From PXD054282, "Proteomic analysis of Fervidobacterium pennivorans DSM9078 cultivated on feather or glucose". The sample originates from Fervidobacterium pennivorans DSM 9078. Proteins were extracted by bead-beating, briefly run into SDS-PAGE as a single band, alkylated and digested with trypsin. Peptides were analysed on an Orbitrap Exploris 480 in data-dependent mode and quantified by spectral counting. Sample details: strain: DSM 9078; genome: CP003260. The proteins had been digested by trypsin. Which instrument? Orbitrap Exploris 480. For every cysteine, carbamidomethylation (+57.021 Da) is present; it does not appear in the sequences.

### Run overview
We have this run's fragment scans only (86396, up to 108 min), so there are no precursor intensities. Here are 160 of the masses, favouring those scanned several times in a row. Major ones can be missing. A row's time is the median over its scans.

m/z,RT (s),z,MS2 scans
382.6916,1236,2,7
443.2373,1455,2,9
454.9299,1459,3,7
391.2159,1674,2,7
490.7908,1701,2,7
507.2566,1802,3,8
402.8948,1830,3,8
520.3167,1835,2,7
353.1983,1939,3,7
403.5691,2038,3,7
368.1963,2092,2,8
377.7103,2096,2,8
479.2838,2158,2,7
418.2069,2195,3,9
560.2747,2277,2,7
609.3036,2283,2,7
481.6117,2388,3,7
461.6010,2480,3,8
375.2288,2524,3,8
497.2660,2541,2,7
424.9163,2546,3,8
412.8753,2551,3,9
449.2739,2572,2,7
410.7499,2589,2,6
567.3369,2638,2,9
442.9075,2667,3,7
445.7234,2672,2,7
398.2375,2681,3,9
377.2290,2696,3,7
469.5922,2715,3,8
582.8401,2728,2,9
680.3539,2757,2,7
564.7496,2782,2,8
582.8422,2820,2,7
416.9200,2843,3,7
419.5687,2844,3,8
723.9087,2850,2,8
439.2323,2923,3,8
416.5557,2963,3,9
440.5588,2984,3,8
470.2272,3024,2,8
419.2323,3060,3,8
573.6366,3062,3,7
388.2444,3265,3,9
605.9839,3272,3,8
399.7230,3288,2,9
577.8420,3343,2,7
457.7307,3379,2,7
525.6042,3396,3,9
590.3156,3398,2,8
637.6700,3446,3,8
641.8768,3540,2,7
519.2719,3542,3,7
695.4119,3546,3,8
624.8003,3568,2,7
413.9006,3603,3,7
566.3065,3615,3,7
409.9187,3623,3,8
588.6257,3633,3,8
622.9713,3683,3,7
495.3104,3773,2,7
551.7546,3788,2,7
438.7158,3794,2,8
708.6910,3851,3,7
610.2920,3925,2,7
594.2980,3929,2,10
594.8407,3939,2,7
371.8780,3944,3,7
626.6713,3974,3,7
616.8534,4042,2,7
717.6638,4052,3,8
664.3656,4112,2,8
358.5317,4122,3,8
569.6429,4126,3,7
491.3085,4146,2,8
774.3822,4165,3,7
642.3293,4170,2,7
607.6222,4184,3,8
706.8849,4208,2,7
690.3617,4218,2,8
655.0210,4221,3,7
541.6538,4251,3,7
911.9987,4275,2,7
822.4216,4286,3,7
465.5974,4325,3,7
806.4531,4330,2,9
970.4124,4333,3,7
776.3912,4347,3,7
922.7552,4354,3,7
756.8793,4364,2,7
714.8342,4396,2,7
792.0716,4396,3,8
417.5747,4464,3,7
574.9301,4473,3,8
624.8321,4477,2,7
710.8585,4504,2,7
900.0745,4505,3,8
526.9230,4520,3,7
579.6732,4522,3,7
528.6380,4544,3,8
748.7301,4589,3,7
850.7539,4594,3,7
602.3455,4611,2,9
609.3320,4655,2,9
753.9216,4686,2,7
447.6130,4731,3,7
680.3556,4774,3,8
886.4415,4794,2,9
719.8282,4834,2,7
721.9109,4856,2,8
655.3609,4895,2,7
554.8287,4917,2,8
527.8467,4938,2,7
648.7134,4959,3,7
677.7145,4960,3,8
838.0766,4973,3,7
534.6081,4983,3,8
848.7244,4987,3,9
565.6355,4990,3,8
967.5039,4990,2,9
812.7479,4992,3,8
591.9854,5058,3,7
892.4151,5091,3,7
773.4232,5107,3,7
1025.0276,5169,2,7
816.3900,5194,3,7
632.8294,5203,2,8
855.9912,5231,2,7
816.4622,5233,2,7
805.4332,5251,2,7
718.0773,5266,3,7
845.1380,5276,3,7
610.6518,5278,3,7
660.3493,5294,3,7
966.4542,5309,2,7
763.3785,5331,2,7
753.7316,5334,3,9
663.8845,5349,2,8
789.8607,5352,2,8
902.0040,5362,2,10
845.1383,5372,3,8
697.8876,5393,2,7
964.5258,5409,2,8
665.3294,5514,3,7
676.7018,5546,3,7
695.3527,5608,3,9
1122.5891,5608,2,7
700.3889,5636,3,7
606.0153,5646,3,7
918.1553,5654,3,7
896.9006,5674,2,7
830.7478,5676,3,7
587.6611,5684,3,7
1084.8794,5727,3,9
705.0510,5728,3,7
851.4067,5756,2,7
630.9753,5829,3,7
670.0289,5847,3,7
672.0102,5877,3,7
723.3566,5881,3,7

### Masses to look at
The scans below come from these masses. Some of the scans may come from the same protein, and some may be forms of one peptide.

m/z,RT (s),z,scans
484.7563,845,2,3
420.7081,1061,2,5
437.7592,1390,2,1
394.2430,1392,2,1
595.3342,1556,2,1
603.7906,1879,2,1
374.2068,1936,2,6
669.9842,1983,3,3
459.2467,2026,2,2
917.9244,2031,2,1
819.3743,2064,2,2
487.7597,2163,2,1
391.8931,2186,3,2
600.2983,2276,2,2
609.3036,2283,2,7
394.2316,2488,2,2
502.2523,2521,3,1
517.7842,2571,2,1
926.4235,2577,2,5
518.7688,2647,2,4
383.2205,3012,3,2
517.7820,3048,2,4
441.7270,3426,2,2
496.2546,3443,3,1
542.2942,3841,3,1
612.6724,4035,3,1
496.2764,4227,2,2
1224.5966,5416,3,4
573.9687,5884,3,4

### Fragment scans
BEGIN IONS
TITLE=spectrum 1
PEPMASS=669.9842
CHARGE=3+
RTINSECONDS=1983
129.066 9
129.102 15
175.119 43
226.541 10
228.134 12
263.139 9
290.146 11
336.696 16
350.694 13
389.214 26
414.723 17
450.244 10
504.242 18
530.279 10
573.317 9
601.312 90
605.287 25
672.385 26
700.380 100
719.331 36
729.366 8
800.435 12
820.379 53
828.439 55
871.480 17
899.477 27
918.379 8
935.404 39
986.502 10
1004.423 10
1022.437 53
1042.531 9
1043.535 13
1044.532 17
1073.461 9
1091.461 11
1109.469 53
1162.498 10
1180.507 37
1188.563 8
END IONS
Assignments: 175.119 is y1; 290.146 is y2; 389.214 is y3; 504.242 is y4; 605.287 is y5; 719.331 is y6; 820.379 is y7; 935.404 is y8; 1022.437 is y9; 1109.469 is y10; 1180.507 is y11; 530.279 is b4; 601.312 is b5; 700.380 is b6; 350.694 is b6(2+); 828.439 is b7; 414.723 is b7(2+); 899.477 is b8; 450.244 is b8(2+); 986.502 is b9; 1188.563 is b11; 918.379 is y8-NH3; 1004.423 is y9-H2O; 1091.461 is y10-H2O; 1162.498 is y11-H2O; 573.317 is a5; 672.385 is a6; 871.480 is a8; 228.134 is internal-VQ
Rank 1: MRELAVQASSDTNTDVDR
Match confidence: very strong, 99%
From: Flagellin (Ferpe_1849, H9UEF6)

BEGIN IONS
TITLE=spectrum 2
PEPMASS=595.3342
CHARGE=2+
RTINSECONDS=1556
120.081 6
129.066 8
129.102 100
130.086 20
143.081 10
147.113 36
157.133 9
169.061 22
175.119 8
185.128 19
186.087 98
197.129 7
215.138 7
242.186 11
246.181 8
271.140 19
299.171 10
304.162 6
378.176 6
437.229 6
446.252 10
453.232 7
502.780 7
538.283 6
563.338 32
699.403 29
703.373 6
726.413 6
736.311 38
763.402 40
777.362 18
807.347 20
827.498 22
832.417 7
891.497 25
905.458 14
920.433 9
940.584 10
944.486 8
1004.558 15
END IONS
Assignments: 147.113 is y1; 246.181 is y2; 763.402 is y7; 891.497 is y8; 446.252 is y8(2+); 186.087 is b2; 299.171 is b3; 726.413 is b7; 437.229 is b8(2+); 944.486 is b9; 129.102 is y1-H2O; 130.086 is y1-NH3; 699.403 is y7-CH4SO; 827.498 is y8-CH4SO; 940.584 is y9-CH4SO; 169.061 is b2-NH3; 563.338 is parent-CH4SO(2+)
Rank 1: GQIKGLEM[+15.9949]AVK
Match confidence: very strong, 99%
From: Flagellin (Ferpe_1849, H9UEF6)
Apparently also in the isolation window: AAQLAPSCMNK [z=2] - 143.081 is b2; 271.140 is b3; 736.311 is y6; 807.347 is y7; 920.433 is y8

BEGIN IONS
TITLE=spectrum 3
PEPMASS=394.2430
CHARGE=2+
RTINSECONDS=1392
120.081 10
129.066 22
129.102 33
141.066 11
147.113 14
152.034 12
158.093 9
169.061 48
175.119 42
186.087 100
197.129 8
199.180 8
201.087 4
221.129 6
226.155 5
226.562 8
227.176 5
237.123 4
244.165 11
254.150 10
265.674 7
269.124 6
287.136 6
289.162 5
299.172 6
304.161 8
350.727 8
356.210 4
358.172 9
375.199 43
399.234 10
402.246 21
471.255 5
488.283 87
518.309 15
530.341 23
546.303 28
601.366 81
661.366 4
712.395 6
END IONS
Assignments: 175.119 is y1; 289.162 is y2; 402.246 is y3; 530.341 is y4; 265.674 is y4(2+); 350.727 is y6(2+); 158.093 is y1-NH3
Rank 1: SGLKINR
Match confidence: very strong, 99%
From: Flagellin (Ferpe_1849, H9UEF6)

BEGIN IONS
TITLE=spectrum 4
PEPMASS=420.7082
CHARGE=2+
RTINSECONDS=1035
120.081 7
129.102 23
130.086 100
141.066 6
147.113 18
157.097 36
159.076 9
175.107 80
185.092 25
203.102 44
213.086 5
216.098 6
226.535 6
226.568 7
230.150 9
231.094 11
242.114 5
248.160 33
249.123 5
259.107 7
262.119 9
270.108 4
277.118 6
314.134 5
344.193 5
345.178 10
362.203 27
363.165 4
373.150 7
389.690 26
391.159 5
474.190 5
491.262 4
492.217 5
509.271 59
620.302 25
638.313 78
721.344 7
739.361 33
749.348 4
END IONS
Assignments: 147.113 is y1; 248.160 is y2; 362.203 is y3; 509.271 is y4; 638.313 is y5; 739.361 is y6; 203.102 is b2; 129.102 is y1-H2O; 130.086 is y1-NH3; 230.150 is y2-H2O; 344.193 is y3-H2O; 345.178 is y3-NH3; 491.262 is y4-H2O; 620.302 is y5-H2O; 721.344 is y6-H2O; 185.092 is b2-H2O; 314.134 is b3-H2O; 175.107 is a2; 216.098 is internal-NT; 249.123 is internal-EF-CO; 259.107 is internal-EF-H2O; 262.119 is internal-FN; 277.118 is internal-EF; 363.165 is internal-FNT; 373.150 is internal-EFN-H2O; 391.159 is internal-EFN; 120.081 is immonium F
Rank 1: TTEFNTK
Match confidence: very strong, 99%
From: Flagellin (Ferpe_1849, H9UEF6)

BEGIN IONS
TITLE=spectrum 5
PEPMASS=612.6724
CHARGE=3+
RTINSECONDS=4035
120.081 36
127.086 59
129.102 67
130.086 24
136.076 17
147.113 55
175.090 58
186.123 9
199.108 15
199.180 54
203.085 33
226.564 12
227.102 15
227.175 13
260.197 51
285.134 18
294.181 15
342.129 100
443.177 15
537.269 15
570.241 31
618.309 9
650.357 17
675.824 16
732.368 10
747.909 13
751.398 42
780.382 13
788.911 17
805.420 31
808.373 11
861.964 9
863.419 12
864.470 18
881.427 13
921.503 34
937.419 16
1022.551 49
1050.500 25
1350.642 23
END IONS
Assignments: 147.113 is y1; 260.197 is y2; 747.909 is y13(2+); 805.420 is y14(2+); 861.964 is y15(2+); 227.175 is b2; 788.911 is b14(2+); 129.102 is y1-H2O; 130.086 is y1-NH3; 199.180 is a2; 120.081 is immonium F
Rank 1: LLDGKLEGFRFNADIK
Match confidence: strong, 90%
From: Flagellin (Ferpe_1849, H9UEF6)
Apparently also in the isolation window: AMTGLTLNEFK [z=2] - 203.085 is b2; 294.181 is y2; 537.269 is y4; 751.398 is y6; 921.503 is y8; 1022.551 is y9

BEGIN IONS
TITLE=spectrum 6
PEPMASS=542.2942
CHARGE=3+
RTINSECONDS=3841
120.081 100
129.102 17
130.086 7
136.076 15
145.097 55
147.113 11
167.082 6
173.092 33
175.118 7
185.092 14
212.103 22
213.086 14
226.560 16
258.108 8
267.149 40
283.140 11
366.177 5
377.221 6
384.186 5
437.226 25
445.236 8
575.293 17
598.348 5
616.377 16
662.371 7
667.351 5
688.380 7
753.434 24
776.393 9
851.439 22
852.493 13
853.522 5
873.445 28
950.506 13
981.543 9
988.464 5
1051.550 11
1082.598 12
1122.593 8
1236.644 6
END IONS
Assignments: 175.118 is y1; 616.377 is y5; 753.434 is y6; 377.221 is y6(2+); 852.493 is y7; 981.543 is y8; 1082.598 is y9; 598.348 is y10(2+); 662.371 is y12(2+); 173.092 is b2; 145.097 is a2; 258.108 is internal-AEG; 366.177 is internal-EVH
Rank 1: TAEGALTEVHSILQR
Match confidence: very strong, 99%
From: Flagellin (Ferpe_1849, H9UEF6)

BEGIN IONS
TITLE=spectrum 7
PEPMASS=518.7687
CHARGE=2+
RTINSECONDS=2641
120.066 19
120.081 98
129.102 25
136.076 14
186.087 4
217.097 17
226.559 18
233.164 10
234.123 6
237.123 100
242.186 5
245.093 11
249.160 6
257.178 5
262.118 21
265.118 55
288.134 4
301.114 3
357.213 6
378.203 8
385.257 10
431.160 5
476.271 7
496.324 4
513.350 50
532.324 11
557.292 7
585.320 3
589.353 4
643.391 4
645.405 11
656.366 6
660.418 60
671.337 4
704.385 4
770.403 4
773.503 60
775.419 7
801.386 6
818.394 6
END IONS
Assignments: 120.066 is y1; 476.271 is y4; 589.353 is y5; 704.385 is y6; 775.419 is y7; 262.118 is b2; 245.093 is b2-NH3; 431.160 is b4-NH3; 234.123 is a2; 301.114 is internal-NAD; 357.213 is internal-DIK; 120.081 is immonium F
Rank 1: FNADIKEVT
Match confidence: strong, 95%
From: Flagellin (Ferpe_1849, H9UEF6)

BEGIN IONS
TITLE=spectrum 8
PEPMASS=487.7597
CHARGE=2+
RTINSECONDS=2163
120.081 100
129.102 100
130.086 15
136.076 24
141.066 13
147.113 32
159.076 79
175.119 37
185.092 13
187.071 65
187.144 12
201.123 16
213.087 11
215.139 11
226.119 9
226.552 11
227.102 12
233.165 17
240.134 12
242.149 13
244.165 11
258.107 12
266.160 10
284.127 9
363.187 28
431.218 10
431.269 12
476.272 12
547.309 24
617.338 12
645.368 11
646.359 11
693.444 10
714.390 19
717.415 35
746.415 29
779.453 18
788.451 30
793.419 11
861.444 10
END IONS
Assignments: 147.113 is y1; 363.187 is y3; 476.272 is y4; 547.309 is y5; 717.415 is y7; 788.451 is y8; 187.071 is b2; 258.107 is b3; 129.102 is y1-H2O; 130.086 is y1-NH3; 159.076 is a2; 242.149 is internal-AGL
Rank 1: DAAGLAISEK
Match confidence: very strong, 99%
From: Flagellin (Ferpe_1849, H9UEF6)

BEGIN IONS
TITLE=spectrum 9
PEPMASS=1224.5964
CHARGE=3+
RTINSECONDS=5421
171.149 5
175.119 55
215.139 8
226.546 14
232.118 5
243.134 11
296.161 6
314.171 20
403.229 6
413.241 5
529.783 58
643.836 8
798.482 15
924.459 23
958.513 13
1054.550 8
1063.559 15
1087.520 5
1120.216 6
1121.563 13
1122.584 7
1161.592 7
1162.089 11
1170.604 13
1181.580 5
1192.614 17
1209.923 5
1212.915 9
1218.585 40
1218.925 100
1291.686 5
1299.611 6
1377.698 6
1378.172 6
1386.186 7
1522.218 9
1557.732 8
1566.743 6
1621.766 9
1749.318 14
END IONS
Assignments: 175.119 is y1; 403.229 is y3; 529.783 is y8(2+); 643.836 is y10(2+); 1063.559 is y17(2+); 1170.604 is y19(2+); 1386.186 is y23(2+); 1120.216 is y29(3+); 1181.580 is y31(3+); 243.134 is b2; 314.171 is b3; 413.241 is b4; 1749.318 is b31(2+); 1054.550 is y17-H2O(2+); 1161.592 is y19-H2O(2+); 1162.089 is y19-NH3(2+); 1522.218 is y26-NH3(2+); 1557.732 is y27-NH3(2+); 1621.766 is y28-NH3(2+); 296.161 is b3-H2O; 215.139 is a2; 1218.585 is parent-H2O(3+); 1218.925 is parent-NH3(3+)
Rank 1: ELAVQASSDTNTDVDRNQIQAELDQLREEIDR
Match confidence: strong, 90%
From: Flagellin (Ferpe_1849, H9UEF6)

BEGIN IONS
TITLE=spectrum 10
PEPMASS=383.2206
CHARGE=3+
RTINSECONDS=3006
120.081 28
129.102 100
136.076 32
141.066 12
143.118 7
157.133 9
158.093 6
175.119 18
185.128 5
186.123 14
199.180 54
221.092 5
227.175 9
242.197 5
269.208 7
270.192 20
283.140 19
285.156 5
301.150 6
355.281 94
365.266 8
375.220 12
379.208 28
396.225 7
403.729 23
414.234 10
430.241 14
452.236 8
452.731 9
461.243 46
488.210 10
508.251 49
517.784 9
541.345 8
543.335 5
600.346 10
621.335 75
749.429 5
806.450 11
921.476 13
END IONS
Compared with scan 5, the neutral mass is about 688.36 Da lighter. Recurring here: that scan's b2. Shifted by that mass, divided by the ion's charge: scan 5's y13(2+) to 403.729 (y7(2+) here), y14(2+) to 461.243 (y8(2+) here), y15(2+) to 517.784 (y9(2+) here).
Assignments: 175.119 is y1; 379.208 is y3; 508.251 is y4; 621.335 is y5; 749.429 is y6; 375.220 is y6(2+); 806.450 is y7; 403.729 is y7(2+); 921.476 is y8; 461.243 is y8(2+); 517.784 is y9(2+); 227.175 is b2; 158.093 is y1-NH3; 452.236 is y8-H2O(2+); 452.731 is y8-NH3(2+); 199.180 is a2; 186.123 is internal-GK; 301.150 is internal-DGK; 414.234 is internal-LDGK; 120.081 is immonium F
Rank 1: LLDGKLEGFR
Match confidence: very strong, 99%
From: Flagellin (Ferpe_1849, H9UEF6)

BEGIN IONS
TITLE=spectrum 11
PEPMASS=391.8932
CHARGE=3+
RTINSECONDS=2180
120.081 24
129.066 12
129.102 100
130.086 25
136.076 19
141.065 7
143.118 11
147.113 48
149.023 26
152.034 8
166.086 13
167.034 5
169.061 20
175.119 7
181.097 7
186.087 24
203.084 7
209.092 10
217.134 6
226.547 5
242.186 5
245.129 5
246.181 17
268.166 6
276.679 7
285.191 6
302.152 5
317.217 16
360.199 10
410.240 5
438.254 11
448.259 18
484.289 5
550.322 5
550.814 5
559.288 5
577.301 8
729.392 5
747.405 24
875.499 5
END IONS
Relative to scan 2, this peptide measures about 16.00 Da lighter. Recurring here: that scan's b2, y1 and y2. Shifted by that mass, divided by the ion's charge: that scan's y7 to 747.405, y8 to 875.499, y8(2+) to 438.254.
Assignments: 147.113 is y1; 246.181 is y2; 317.217 is y3; 448.259 is y4; 577.301 is y5; 747.405 is y7; 875.499 is y8; 438.254 is y8(2+); 186.087 is b2; 484.289 is b5; 129.102 is y1-H2O; 130.086 is y1-NH3; 559.288 is y5-H2O; 729.392 is y7-H2O; 169.061 is b2-NH3; 410.240 is b4-NH3; 203.084 is internal-MA; 242.186 is internal-IK; 302.152 is internal-MAV
Rank 1: GQIKGLEMAVK
Match confidence: very strong, 99%
From: Flagellin (Ferpe_1849, H9UEF6)

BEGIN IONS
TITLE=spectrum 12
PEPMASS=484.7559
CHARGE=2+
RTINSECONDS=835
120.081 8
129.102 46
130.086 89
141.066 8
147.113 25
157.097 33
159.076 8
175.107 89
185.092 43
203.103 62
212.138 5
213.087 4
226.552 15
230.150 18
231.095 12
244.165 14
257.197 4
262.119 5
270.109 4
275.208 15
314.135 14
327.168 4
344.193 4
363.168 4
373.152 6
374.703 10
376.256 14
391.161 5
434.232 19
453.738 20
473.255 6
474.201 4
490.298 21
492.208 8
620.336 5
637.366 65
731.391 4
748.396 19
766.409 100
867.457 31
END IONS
Relative to scan 4, this peptide measures about 128.10 Da heavier. Recurring here: scan 4's b2 and y1. Moved by the same mass: scan 4's y2 to 376.256 (y3 here), y3 to 490.298 (y4 here), y4 to 637.366 (y5 here), y5 to 766.409 (y6 here), y6 to 867.457 (y7 here).
Assignments: 147.113 is y1; 275.208 is y2; 376.256 is y3; 490.298 is y4; 637.366 is y5; 766.409 is y6; 867.457 is y7; 434.232 is y7(2+); 203.103 is b2; 129.102 is y1-H2O; 130.086 is y1-NH3; 257.197 is y2-H2O; 620.336 is y5-NH3; 748.396 is y6-H2O; 374.703 is y6-H2O(2+); 185.092 is b2-H2O; 314.135 is b3-H2O; 175.107 is a2; 212.138 is internal-TK-H2O; 230.150 is internal-TK; 262.119 is internal-FN; 344.193 is internal-NTK; 363.168 is internal-FNT; 373.152 is internal-EFN-H2O; 391.161 is internal-EFN; 492.208 is internal-TEFN; 120.081 is immonium F
Rank 1: TTEFNTKK
Match confidence: very strong, 99%
From: Flagellin (Ferpe_1849, H9UEF6)

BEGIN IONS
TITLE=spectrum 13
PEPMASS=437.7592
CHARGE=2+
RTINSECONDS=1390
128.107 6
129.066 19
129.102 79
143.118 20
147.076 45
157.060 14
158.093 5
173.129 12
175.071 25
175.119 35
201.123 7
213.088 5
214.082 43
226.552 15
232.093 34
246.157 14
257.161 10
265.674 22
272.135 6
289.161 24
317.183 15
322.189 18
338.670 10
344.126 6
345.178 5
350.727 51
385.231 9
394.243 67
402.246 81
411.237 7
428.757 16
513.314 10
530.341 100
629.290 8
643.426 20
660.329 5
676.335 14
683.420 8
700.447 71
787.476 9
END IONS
Compared with scan 3, this peptide measures about 87.03 Da heavier. The peaks in common include scan 3's y1, y2, y3, y4, y4(2+) and y6(2+).
Assignments: 175.119 is y1; 289.161 is y2; 402.246 is y3; 530.341 is y4; 265.674 is y4(2+); 643.426 is y5; 700.447 is y6; 350.727 is y6(2+); 787.476 is y7; 394.243 is y7(2+); 175.071 is b2; 232.093 is b3; 345.178 is b4; 158.093 is y1-NH3; 272.135 is y2-NH3; 513.314 is y4-NH3; 257.161 is y4-NH3(2+); 683.420 is y6-NH3; 157.060 is b2-H2O; 214.082 is b3-H2O; 147.076 is a2; 317.183 is a4; 428.757 is parent-H2O(2+)
Rank 1: SSGLKINR
Match confidence: very strong, 99%
From: Flagellin (Ferpe_1849, H9UEF6)

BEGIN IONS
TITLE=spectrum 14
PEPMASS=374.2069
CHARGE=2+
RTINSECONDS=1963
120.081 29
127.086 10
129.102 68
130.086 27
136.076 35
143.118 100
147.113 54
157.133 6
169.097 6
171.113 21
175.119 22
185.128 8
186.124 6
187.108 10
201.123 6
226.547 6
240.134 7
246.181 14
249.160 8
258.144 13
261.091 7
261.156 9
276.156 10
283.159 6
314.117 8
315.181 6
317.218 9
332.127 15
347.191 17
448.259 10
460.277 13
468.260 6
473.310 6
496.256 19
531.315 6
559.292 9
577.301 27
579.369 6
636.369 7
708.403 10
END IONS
Compared with scan 11, this peptide measures about 426.26 Da lighter. Shared peaks include scan 11's y1, y2, y3, y4 and y5.
Assignments: 147.113 is y1; 246.181 is y2; 317.218 is y3; 448.259 is y4; 577.301 is y5; 171.113 is b2; 129.102 is y1-H2O; 130.086 is y1-NH3; 559.292 is y5-H2O; 143.118 is a2; 261.091 is internal-EM; 314.117 is internal-EMA-H2O; 332.127 is internal-EMA
Rank 1: GLEMAVK
Match confidence: very strong, 99%
From: Flagellin (Ferpe_1849, H9UEF6)

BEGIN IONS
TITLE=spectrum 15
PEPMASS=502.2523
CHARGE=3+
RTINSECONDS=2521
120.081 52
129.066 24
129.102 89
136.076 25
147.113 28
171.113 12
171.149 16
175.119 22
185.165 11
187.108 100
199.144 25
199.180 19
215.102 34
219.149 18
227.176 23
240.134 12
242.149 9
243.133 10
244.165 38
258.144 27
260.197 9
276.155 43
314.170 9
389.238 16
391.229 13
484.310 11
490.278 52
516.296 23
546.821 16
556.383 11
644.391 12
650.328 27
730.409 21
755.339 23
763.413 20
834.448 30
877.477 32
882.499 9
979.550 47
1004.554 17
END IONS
Assignments: 175.119 is y1; 650.328 is y5; 763.413 is y6; 834.448 is y7; 1004.554 is y9; 129.066 is b2
Rank 1: AGDDAAGLAISEKMR
Match confidence: strong, 90%
From: Flagellin (Ferpe_1849, H9UEF6)

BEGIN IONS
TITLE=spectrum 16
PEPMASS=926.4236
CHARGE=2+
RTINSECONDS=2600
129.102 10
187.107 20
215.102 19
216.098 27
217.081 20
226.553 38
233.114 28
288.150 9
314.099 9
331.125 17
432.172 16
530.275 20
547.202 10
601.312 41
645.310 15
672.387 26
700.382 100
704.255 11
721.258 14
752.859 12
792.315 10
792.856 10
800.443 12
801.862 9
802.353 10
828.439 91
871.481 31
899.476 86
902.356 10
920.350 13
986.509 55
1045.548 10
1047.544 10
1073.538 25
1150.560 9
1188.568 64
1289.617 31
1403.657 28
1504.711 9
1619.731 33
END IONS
Against scan 1, the neutral mass is about 156.10 Da lighter. Shared peaks include scan 1's b4, b5, b6, b7, b8, b9 and b11. Shifted by that mass: scan 1's y3 to 233.114 (y2 here).
Assignments: 233.114 is y2; 288.150 is b2; 530.275 is b4; 601.312 is b5; 700.382 is b6; 828.439 is b7; 899.476 is b8; 986.509 is b9; 1073.538 is b10; 1188.568 is b11; 1289.617 is b12; 645.310 is b12(2+); 1403.657 is b13; 1504.711 is b14; 752.859 is b14(2+); 1619.731 is b15; 215.102 is y2-H2O; 801.862 is b15-NH3(2+); 672.387 is a6; 800.443 is a7; 871.481 is a8; 1045.548 is a10; 216.098 is internal-TN; 217.081 is internal-DT; 331.125 is internal-DTN; 432.172 is internal-DTNT
Rank 1: MRELAVQASSDTNTDVD
Match confidence: very strong, 99%
From: Flagellin (Ferpe_1849, H9UEF6)

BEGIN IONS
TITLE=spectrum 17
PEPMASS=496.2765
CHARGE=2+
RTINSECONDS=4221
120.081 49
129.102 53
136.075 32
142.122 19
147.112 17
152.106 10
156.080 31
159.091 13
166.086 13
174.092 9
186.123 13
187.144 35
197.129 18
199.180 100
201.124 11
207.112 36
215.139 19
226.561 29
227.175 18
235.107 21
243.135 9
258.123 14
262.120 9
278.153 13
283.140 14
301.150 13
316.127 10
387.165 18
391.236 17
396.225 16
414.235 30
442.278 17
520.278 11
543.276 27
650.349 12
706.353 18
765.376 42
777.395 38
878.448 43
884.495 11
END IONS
Relative to scan 10, the neutral mass is about 156.10 Da lighter. Recurring here: scan 10's b2. Moved by the same mass: that scan's y7 to 650.349 (y6 here), y8 to 765.376 (y7 here).
Assignments: 166.086 is y1; 650.349 is y6; 765.376 is y7; 227.175 is b2; 199.180 is a2; 301.150 is internal-DGK; 414.235 is internal-LDGK; 120.081 is immonium F
Rank 1: LLDGKLEGF
Match confidence: moderate, 75%
From: Flagellin (Ferpe_1849, H9UEF6), if the peptide is right

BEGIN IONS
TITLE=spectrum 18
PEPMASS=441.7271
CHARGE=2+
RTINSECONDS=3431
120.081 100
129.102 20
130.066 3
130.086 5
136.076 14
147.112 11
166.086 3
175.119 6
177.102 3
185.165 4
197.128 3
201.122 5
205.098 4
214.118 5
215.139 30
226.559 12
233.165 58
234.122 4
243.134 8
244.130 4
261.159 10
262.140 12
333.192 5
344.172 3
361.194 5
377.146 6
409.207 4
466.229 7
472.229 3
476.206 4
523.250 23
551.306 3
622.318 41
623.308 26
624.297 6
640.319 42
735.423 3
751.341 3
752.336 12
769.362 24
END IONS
Assignments: no assignments
Rank 1: unidentified

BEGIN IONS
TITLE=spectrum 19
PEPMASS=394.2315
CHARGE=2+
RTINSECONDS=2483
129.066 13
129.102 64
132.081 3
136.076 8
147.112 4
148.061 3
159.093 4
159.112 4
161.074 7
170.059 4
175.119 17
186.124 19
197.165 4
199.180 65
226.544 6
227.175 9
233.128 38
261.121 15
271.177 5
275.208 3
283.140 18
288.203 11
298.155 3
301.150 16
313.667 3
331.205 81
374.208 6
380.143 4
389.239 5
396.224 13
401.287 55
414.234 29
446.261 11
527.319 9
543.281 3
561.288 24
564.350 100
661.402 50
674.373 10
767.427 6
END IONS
Relative to scan 10, this peptide measures about 360.19 Da lighter. Recurring here: scan 10's b2. Moved by the same mass: scan 10's y4 to 148.061 (y1 here), y6 to 389.239 (y3 here), y7 to 446.261 (y4 here), y8 to 561.288 (y5 here).
Assignments: 148.061 is y1; 389.239 is y3; 446.261 is y4; 561.288 is y5; 674.373 is y6; 227.175 is b2; 527.319 is b5; 543.281 is y5-H2O; 199.180 is a2
Rank 1: LLDGKLE
Match confidence: strong, 90%
From: Flagellin (Ferpe_1849, H9UEF6)

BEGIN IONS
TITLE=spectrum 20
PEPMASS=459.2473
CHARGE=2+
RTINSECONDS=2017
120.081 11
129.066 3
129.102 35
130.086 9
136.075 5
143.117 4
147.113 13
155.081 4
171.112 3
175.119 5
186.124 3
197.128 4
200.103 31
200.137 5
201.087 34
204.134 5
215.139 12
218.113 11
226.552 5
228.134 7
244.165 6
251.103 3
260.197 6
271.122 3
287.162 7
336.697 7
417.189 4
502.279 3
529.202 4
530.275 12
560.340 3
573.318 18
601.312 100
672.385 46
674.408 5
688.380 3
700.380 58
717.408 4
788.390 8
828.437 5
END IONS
Compared with scan 16, the neutral mass is about 934.35 Da lighter. The peaks in common include scan 16's b4, b5, b6 and b7.
Assignments: 218.113 is y2; 417.189 is b3; 530.275 is b4; 601.312 is b5; 700.380 is b6; 828.437 is b7; 200.103 is y2-H2O; 201.087 is y2-NH3; 271.122 is b2-NH3; 502.279 is a4; 573.318 is a5; 672.385 is a6; 143.117 is internal-AV-CO; 171.112 is internal-AV; 200.137 is internal-VQ-CO; 228.134 is internal-VQ
Rank 1: MRELAVQA
Match confidence: very strong, 99%
From: Flagellin (Ferpe_1849, H9UEF6)

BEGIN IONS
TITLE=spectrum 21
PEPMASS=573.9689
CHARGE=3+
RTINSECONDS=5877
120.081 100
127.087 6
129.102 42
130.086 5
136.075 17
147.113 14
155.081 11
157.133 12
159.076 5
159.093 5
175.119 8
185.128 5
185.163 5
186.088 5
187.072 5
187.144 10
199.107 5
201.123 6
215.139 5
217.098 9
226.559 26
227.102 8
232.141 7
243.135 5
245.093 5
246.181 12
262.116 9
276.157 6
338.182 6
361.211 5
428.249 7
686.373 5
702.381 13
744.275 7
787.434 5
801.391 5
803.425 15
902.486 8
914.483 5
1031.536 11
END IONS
Assignments: 147.113 is y1; 246.181 is y2; 361.211 is y3; 702.381 is y7; 803.425 is y8; 902.486 is y9; 1031.536 is y10; 262.116 is b2; 129.102 is y1-H2O; 130.086 is y1-NH3; 245.093 is b2-NH3; 801.391 is b7-NH3; 159.076 is internal-TG; 186.088 is internal-NA; 187.072 is internal-AD; 201.123 is internal-VT; 428.249 is internal-ADIK; 120.081 is immonium F
Rank 1: FNADIKEVTGGNIDVK
Match confidence: very strong, 99%
From: Flagellin (Ferpe_1849, H9UEF6)

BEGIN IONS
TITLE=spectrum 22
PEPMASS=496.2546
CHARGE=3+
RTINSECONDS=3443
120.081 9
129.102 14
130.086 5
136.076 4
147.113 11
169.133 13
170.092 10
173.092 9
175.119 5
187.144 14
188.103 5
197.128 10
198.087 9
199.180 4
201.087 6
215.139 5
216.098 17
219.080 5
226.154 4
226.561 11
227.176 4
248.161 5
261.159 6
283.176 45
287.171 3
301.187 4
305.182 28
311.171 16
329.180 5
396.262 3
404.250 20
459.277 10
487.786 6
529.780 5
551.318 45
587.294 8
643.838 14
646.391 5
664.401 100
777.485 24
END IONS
Relative to scan 9, the neutral mass is about 2185.03 Da lighter. Shared peaks include scan 9's y1, y8(2+) and y10(2+).
Assignments: 175.119 is y1; 529.780 is y8(2+); 587.294 is y9(2+); 643.838 is y10(2+); 201.087 is b2; 173.092 is a2
Rank 1: AELDQLREEIDR
Match confidence: strong, 85%
From: Flagellin (Ferpe_1849, H9UEF6)

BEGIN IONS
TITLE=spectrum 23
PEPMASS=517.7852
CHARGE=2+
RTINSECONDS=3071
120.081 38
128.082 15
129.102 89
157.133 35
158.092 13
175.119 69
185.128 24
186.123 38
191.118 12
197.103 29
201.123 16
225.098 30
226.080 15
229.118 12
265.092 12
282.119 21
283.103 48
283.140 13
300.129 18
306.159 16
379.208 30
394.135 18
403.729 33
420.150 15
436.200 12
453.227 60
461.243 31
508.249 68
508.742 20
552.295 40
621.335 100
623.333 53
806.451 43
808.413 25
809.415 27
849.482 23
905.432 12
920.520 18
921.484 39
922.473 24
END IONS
Relative to scan 10, the neutral mass is about 113.08 Da lighter. Recurring here: scan 10's y1, y3, y4, y5, y7, y7(2+), y8 and y8(2+).
Assignments: 175.119 is y1; 379.208 is y3; 508.249 is y4; 621.335 is y5; 806.451 is y7; 403.729 is y7(2+); 921.484 is y8; 461.243 is y8(2+); 229.118 is b2; 158.092 is y1-NH3; 201.123 is a2; 120.081 is immonium F
Rank 1: LDGKLEGFR
Match confidence: very strong, 99%
From: Flagellin (Ferpe_1849, H9UEF6)

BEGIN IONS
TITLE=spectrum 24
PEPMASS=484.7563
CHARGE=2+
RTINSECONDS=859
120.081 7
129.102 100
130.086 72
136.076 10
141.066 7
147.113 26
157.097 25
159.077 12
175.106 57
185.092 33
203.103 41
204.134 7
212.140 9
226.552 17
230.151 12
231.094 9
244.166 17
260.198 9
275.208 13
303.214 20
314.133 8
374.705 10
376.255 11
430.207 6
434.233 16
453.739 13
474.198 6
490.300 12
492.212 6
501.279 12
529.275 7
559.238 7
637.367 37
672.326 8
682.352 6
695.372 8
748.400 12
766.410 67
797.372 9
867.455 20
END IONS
The same precursor as scan 12 and at about the same time. Recurring here: scan 12's y1, y2, y3, y4, y5, y6, y7 and y7(2+).
Assignments: 147.113 is y1; 275.208 is y2; 376.255 is y3; 490.300 is y4; 637.367 is y5; 766.410 is y6; 867.455 is y7; 434.233 is y7(2+); 203.103 is b2; 129.102 is y1-H2O; 130.086 is y1-NH3; 748.400 is y6-H2O; 374.705 is y6-H2O(2+); 185.092 is b2-H2O; 314.133 is b3-H2O; 175.106 is a2; 212.140 is internal-TK-H2O; 230.151 is internal-TK; 492.212 is internal-TEFN; 120.081 is immonium F
Rank 1: TTEFNTKK
Match confidence: very strong, 99%
From: Flagellin (Ferpe_1849, H9UEF6)

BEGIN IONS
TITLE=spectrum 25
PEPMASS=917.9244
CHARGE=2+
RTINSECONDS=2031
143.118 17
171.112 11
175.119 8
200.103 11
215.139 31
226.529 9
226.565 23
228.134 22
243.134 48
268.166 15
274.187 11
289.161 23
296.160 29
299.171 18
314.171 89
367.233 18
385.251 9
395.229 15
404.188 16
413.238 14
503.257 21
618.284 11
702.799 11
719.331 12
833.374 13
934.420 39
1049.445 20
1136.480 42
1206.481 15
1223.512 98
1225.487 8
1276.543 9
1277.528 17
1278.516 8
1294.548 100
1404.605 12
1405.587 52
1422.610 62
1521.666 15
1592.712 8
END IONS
Relative to scan 9, this peptide measures about 1836.93 Da lighter. The peaks in common include that scan's b2, b3 and b4.
Assignments: 289.161 is y2; 404.188 is y3; 503.257 is y4; 618.284 is y5; 719.331 is y6; 833.374 is y7; 934.420 is y8; 1049.445 is y9; 1136.480 is y10; 1223.512 is y11; 1294.548 is y12; 1422.610 is y13; 1521.666 is y14; 1592.712 is y15; 243.134 is b2; 314.171 is b3; 413.238 is b4; 1206.481 is y11-NH3; 1276.543 is y12-H2O; 1277.528 is y12-NH3; 1404.605 is y13-H2O; 1405.587 is y13-NH3; 702.799 is y13-H2O(2+); 296.160 is b3-H2O; 395.229 is b4-H2O; 215.139 is a2; 143.118 is internal-AV-CO; 171.112 is internal-AV; 200.103 is internal-QA; 228.134 is internal-VQ; 299.171 is internal-AVQ
Rank 1: ELAVQASSDTNTDVDRN
Match confidence: very strong, 99%
From: Flagellin (Ferpe_1849, H9UEF6)

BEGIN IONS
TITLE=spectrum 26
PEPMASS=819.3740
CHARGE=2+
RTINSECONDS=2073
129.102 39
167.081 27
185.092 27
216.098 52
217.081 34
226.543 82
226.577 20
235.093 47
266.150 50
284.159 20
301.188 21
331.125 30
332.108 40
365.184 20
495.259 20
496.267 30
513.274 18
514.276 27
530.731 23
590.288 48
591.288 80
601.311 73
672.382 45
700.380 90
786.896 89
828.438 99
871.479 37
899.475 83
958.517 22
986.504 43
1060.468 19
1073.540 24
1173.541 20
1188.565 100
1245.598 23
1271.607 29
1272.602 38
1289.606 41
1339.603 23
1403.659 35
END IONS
Compared with scan 16, the neutral mass is about 214.10 Da lighter. Shared peaks include scan 16's b6, b7, b8, b9, b10, b11, b12 and b13.
Assignments: 235.093 is y2; 601.311 is b5; 700.380 is b6; 828.438 is b7; 899.475 is b8; 986.504 is b9; 1073.540 is b10; 1188.565 is b11; 1289.606 is b12; 1403.659 is b13; 217.081 is y2-H2O; 331.125 is y3-H2O; 332.108 is y3-NH3; 1271.607 is b12-H2O; 672.382 is a6; 871.479 is a8; 958.517 is a9; 216.098 is internal-TN; 1272.602 is b12-H2O M+1
Rank 1: MRELAVQASSDTNTD
Match confidence: very strong, 99%
From: Flagellin (Ferpe_1849, H9UEF6)

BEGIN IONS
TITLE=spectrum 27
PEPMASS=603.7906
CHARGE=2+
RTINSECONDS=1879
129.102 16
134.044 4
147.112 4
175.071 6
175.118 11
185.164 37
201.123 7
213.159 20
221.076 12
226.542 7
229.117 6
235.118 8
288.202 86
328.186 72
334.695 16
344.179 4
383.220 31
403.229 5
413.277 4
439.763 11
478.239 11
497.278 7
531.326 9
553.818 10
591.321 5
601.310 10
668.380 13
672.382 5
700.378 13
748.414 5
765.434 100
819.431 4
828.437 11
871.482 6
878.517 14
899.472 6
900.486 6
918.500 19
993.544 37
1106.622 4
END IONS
Against scan 20, the neutral mass is about 289.09 Da heavier. The peaks in common include scan 20's b5, b6 and b7.
Assignments: 134.044 is y1; 221.076 is y2; 601.310 is b5; 700.378 is b6; 828.437 is b7; 899.472 is b8; 672.382 is a6; 871.482 is a8
Rank 1: MRELAVQASSD
Match confidence: strong, 85%
From: Flagellin (Ferpe_1849, H9UEF6)

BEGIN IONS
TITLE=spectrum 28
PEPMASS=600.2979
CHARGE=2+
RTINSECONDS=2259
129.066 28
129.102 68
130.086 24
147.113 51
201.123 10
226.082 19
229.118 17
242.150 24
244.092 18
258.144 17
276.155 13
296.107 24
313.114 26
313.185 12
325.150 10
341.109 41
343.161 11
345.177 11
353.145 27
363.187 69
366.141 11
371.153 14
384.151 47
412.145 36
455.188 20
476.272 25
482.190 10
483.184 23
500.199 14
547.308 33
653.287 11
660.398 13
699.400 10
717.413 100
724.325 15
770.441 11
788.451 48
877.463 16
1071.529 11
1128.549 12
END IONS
Compared with scan 8, this peptide measures about 225.08 Da heavier. The peaks in common include scan 8's y1, y3, y4, y5, y7 and y8. Shifted by that mass: that scan's b2 to 412.145 (b5 here), b3 to 483.184 (b6 here).
Assignments: 147.113 is y1; 276.155 is y2; 363.187 is y3; 476.272 is y4; 547.308 is y5; 660.398 is y6; 717.413 is y7; 788.451 is y8; 1071.529 is y11; 1128.549 is y12; 129.066 is b2; 244.092 is b3; 341.109 is b4; 412.145 is b5; 483.184 is b6; 653.287 is b8; 724.325 is b9; 129.102 is y1-H2O; 130.086 is y1-NH3; 258.144 is y2-H2O; 345.177 is y3-H2O; 699.400 is y7-H2O; 770.441 is y8-H2O; 226.082 is b3-H2O; 313.114 is a4; 384.151 is a5; 455.188 is a6; 201.123 is internal-IS; 242.150 is internal-AGL; 313.185 is internal-AAGL
Rank 1: AGDD[-18.0106]AAGLAISEK
Match confidence: weak, 60%
Competing matches: AGD[-18.0106]DAAGLAISEK (very weak, 30%)
The site of the modification is ambiguous.
From: Flagellin (Ferpe_1849, H9UEF6)

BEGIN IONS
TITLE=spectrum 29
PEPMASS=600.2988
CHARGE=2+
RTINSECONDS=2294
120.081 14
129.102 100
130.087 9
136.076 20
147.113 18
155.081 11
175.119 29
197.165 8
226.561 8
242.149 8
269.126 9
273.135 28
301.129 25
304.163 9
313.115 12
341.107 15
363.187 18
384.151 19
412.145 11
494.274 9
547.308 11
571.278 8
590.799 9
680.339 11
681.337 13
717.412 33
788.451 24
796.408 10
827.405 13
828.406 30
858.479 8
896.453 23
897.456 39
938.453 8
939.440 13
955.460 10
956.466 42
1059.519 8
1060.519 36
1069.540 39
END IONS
Assignments: 147.113 is y1; 363.187 is y3; 547.308 is y5; 717.412 is y7; 788.451 is y8; 341.107 is b4; 412.145 is b5; 129.102 is y1-H2O; 130.087 is y1-NH3; 313.115 is a4; 384.151 is a5
Rank 1: AGDD[-18.0106]AAGLAISEK
Match confidence: weak, 45%
Competing matches: AGD[-18.0106]DAAGLAISEK (weak, 45%)
The site of the modification is ambiguous.
From: Flagellin (Ferpe_1849, H9UEF6)

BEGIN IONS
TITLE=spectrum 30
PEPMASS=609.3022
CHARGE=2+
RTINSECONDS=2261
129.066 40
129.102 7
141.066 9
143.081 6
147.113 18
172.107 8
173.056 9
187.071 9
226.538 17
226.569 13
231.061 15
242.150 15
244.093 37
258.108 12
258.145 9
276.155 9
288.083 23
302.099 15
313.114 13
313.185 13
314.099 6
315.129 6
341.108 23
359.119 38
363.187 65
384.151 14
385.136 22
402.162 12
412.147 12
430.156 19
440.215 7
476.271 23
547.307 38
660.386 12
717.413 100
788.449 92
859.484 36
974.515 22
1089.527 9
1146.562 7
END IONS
Compared with scan 8, this peptide measures about 243.08 Da heavier. The peaks in common include scan 8's y1, y3, y4, y5, y7 and y8. Moved by the same mass: scan 8's b2 to 430.156 (b5 here).
Assignments: 147.113 is y1; 276.155 is y2; 363.187 is y3; 476.271 is y4; 547.307 is y5; 660.386 is y6; 717.413 is y7; 788.449 is y8; 859.484 is y9; 974.515 is y10; 1146.562 is y12; 129.066 is b2; 244.093 is b3; 359.119 is b4; 430.156 is b5; 129.102 is y1-H2O; 258.145 is y2-H2O; 341.108 is b4-H2O; 412.147 is b5-H2O; 402.162 is a5; 143.081 is internal-AA; 173.056 is internal-GD; 187.071 is internal-DA; 231.061 is internal-DD; 242.150 is internal-AGL; 258.108 is internal-DAA; 288.083 is internal-GDD; 302.099 is internal-DDA; 313.185 is internal-AAGL; 315.129 is internal-DAAG
Rank 1: AGDDAAGLAISEK
Match confidence: very strong, 99%
From: Flagellin (Ferpe_1849, H9UEF6)

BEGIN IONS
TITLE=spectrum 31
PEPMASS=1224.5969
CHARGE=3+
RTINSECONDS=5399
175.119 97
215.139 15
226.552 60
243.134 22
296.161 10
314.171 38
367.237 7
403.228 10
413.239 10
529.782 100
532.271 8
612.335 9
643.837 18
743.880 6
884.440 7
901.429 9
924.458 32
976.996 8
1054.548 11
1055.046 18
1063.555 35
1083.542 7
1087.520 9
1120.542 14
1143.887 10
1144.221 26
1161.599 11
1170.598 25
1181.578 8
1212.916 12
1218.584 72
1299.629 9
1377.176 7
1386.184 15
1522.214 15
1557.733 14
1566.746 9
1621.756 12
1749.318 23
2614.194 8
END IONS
The same precursor as scan 9 and at about the same time. The peaks in common include that scan's y1, y3, y8(2+), y10(2+), y17(2+), y19(2+), y23(2+) and y31(3+).
Assignments: 175.119 is y1; 403.228 is y3; 532.271 is y4; 529.782 is y8(2+); 643.837 is y10(2+); 743.880 is y12(2+); 1063.555 is y17(2+); 1170.598 is y19(2+); 1386.184 is y23(2+); 1143.887 is y30(3+); 1181.578 is y31(3+); 243.134 is b2; 314.171 is b3; 413.239 is b4; 612.335 is b6; 901.429 is b9; 2614.194 is b24; 1749.318 is b31(2+); 976.996 is y16-NH3(2+); 1054.548 is y17-H2O(2+); 1055.046 is y17-NH3(2+); 1161.599 is y19-H2O(2+); 1377.176 is y23-H2O(2+); 1522.214 is y26-NH3(2+); 1557.733 is y27-NH3(2+); 1621.756 is y28-NH3(2+); 296.161 is b3-H2O; 215.139 is a2; 1218.584 is parent-H2O(3+); 1144.221 is y30(3+) M+1
Rank 1: ELAVQASSDTNTDVDRNQIQAELDQLREEIDR
Match confidence: strong, 90%
From: Flagellin (Ferpe_1849, H9UEF6)

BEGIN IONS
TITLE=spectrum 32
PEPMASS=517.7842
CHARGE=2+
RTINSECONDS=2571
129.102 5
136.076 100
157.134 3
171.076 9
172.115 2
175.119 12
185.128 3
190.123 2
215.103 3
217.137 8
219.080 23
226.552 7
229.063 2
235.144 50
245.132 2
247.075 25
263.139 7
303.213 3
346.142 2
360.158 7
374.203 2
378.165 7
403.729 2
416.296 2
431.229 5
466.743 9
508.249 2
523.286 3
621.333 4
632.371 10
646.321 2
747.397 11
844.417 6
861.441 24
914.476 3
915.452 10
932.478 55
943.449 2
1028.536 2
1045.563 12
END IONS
Same precursor as scan 23, but 8 min earlier. Recurring here: scan 23's y1, y4, y5 and y7(2+).
Assignments: 175.119 is y1; 508.249 is y4; 621.333 is y5; 403.729 is y7(2+)
Rank 1: LDGKLEGFR
Match confidence: moderate, 65%
From: Flagellin (Ferpe_1849, H9UEF6), if the peptide is right

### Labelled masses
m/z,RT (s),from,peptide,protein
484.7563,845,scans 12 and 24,TTEFNTKK,Flagellin (H9UEF6)
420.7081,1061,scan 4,TTEFNTK,Flagellin (H9UEF6)
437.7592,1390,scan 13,SSGLKINR,Flagellin (H9UEF6)
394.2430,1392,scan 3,SGLKINR,Flagellin (H9UEF6)
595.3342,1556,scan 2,GQIKGLEM[+15.9949]AVK,Flagellin (H9UEF6)
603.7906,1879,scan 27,MRELAVQASSD,Flagellin (H9UEF6)
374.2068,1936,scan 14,GLEMAVK,Flagellin (H9UEF6)
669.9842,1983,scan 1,MRELAVQASSDTNTDVDR,Flagellin (H9UEF6)
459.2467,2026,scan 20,MRELAVQA,Flagellin (H9UEF6)
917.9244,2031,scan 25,ELAVQASSDTNTDVDRN,Flagellin (H9UEF6)
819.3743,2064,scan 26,MRELAVQASSDTNTD,Flagellin (H9UEF6)
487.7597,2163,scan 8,DAAGLAISEK,Flagellin (H9UEF6)
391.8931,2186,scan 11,GQIKGLEMAVK,Flagellin (H9UEF6)
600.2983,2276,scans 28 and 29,AGDD[-18.0106]AAGLAISEK (site uncertain),Flagellin (H9UEF6)
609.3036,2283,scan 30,AGDDAAGLAISEK,Flagellin (H9UEF6)
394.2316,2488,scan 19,LLDGKLE,Flagellin (H9UEF6)
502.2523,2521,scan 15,AGDDAAGLAISEKMR,Flagellin (H9UEF6)
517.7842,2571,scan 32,LDGKLEGFR (uncertain),"Flagellin (H9UEF6), if the peptide is right"
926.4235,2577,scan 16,MRELAVQASSDTNTDVD,Flagellin (H9UEF6)
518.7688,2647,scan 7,FNADIKEVT,Flagellin (H9UEF6)
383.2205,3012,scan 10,LLDGKLEGFR,Flagellin (H9UEF6)
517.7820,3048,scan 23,LDGKLEGFR,Flagellin (H9UEF6)
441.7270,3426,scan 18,unknown,-
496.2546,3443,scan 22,AELDQLREEIDR,Flagellin (H9UEF6)
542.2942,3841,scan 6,TAEGALTEVHSILQR,Flagellin (H9UEF6)
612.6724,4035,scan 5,LLDGKLEGFRFNADIK,Flagellin (H9UEF6)
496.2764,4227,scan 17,LLDGKLEGF (uncertain),"Flagellin (H9UEF6), if the peptide is right"
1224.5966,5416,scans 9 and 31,ELAVQASSDTNTDVDRNQIQAELDQLREEIDR,Flagellin (H9UEF6)
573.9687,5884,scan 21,FNADIKEVTGGNIDVK,Flagellin (H9UEF6)

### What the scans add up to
- Scans 1, 2, 3, 4, 5, 6, 7, 8, 9, 10, 11, 12, 13, 14, 15, 16, 19, 20, 21, 22, 23, 24, 25, 26, 27, 28, 29, 30 and 31: 24 peptides of Flagellin (Ferpe_1849, H9UEF6). These scans cover residues 31-64, 75-123 and 127-160 of its 388 residues. Scans 17 and 32 may belong here too.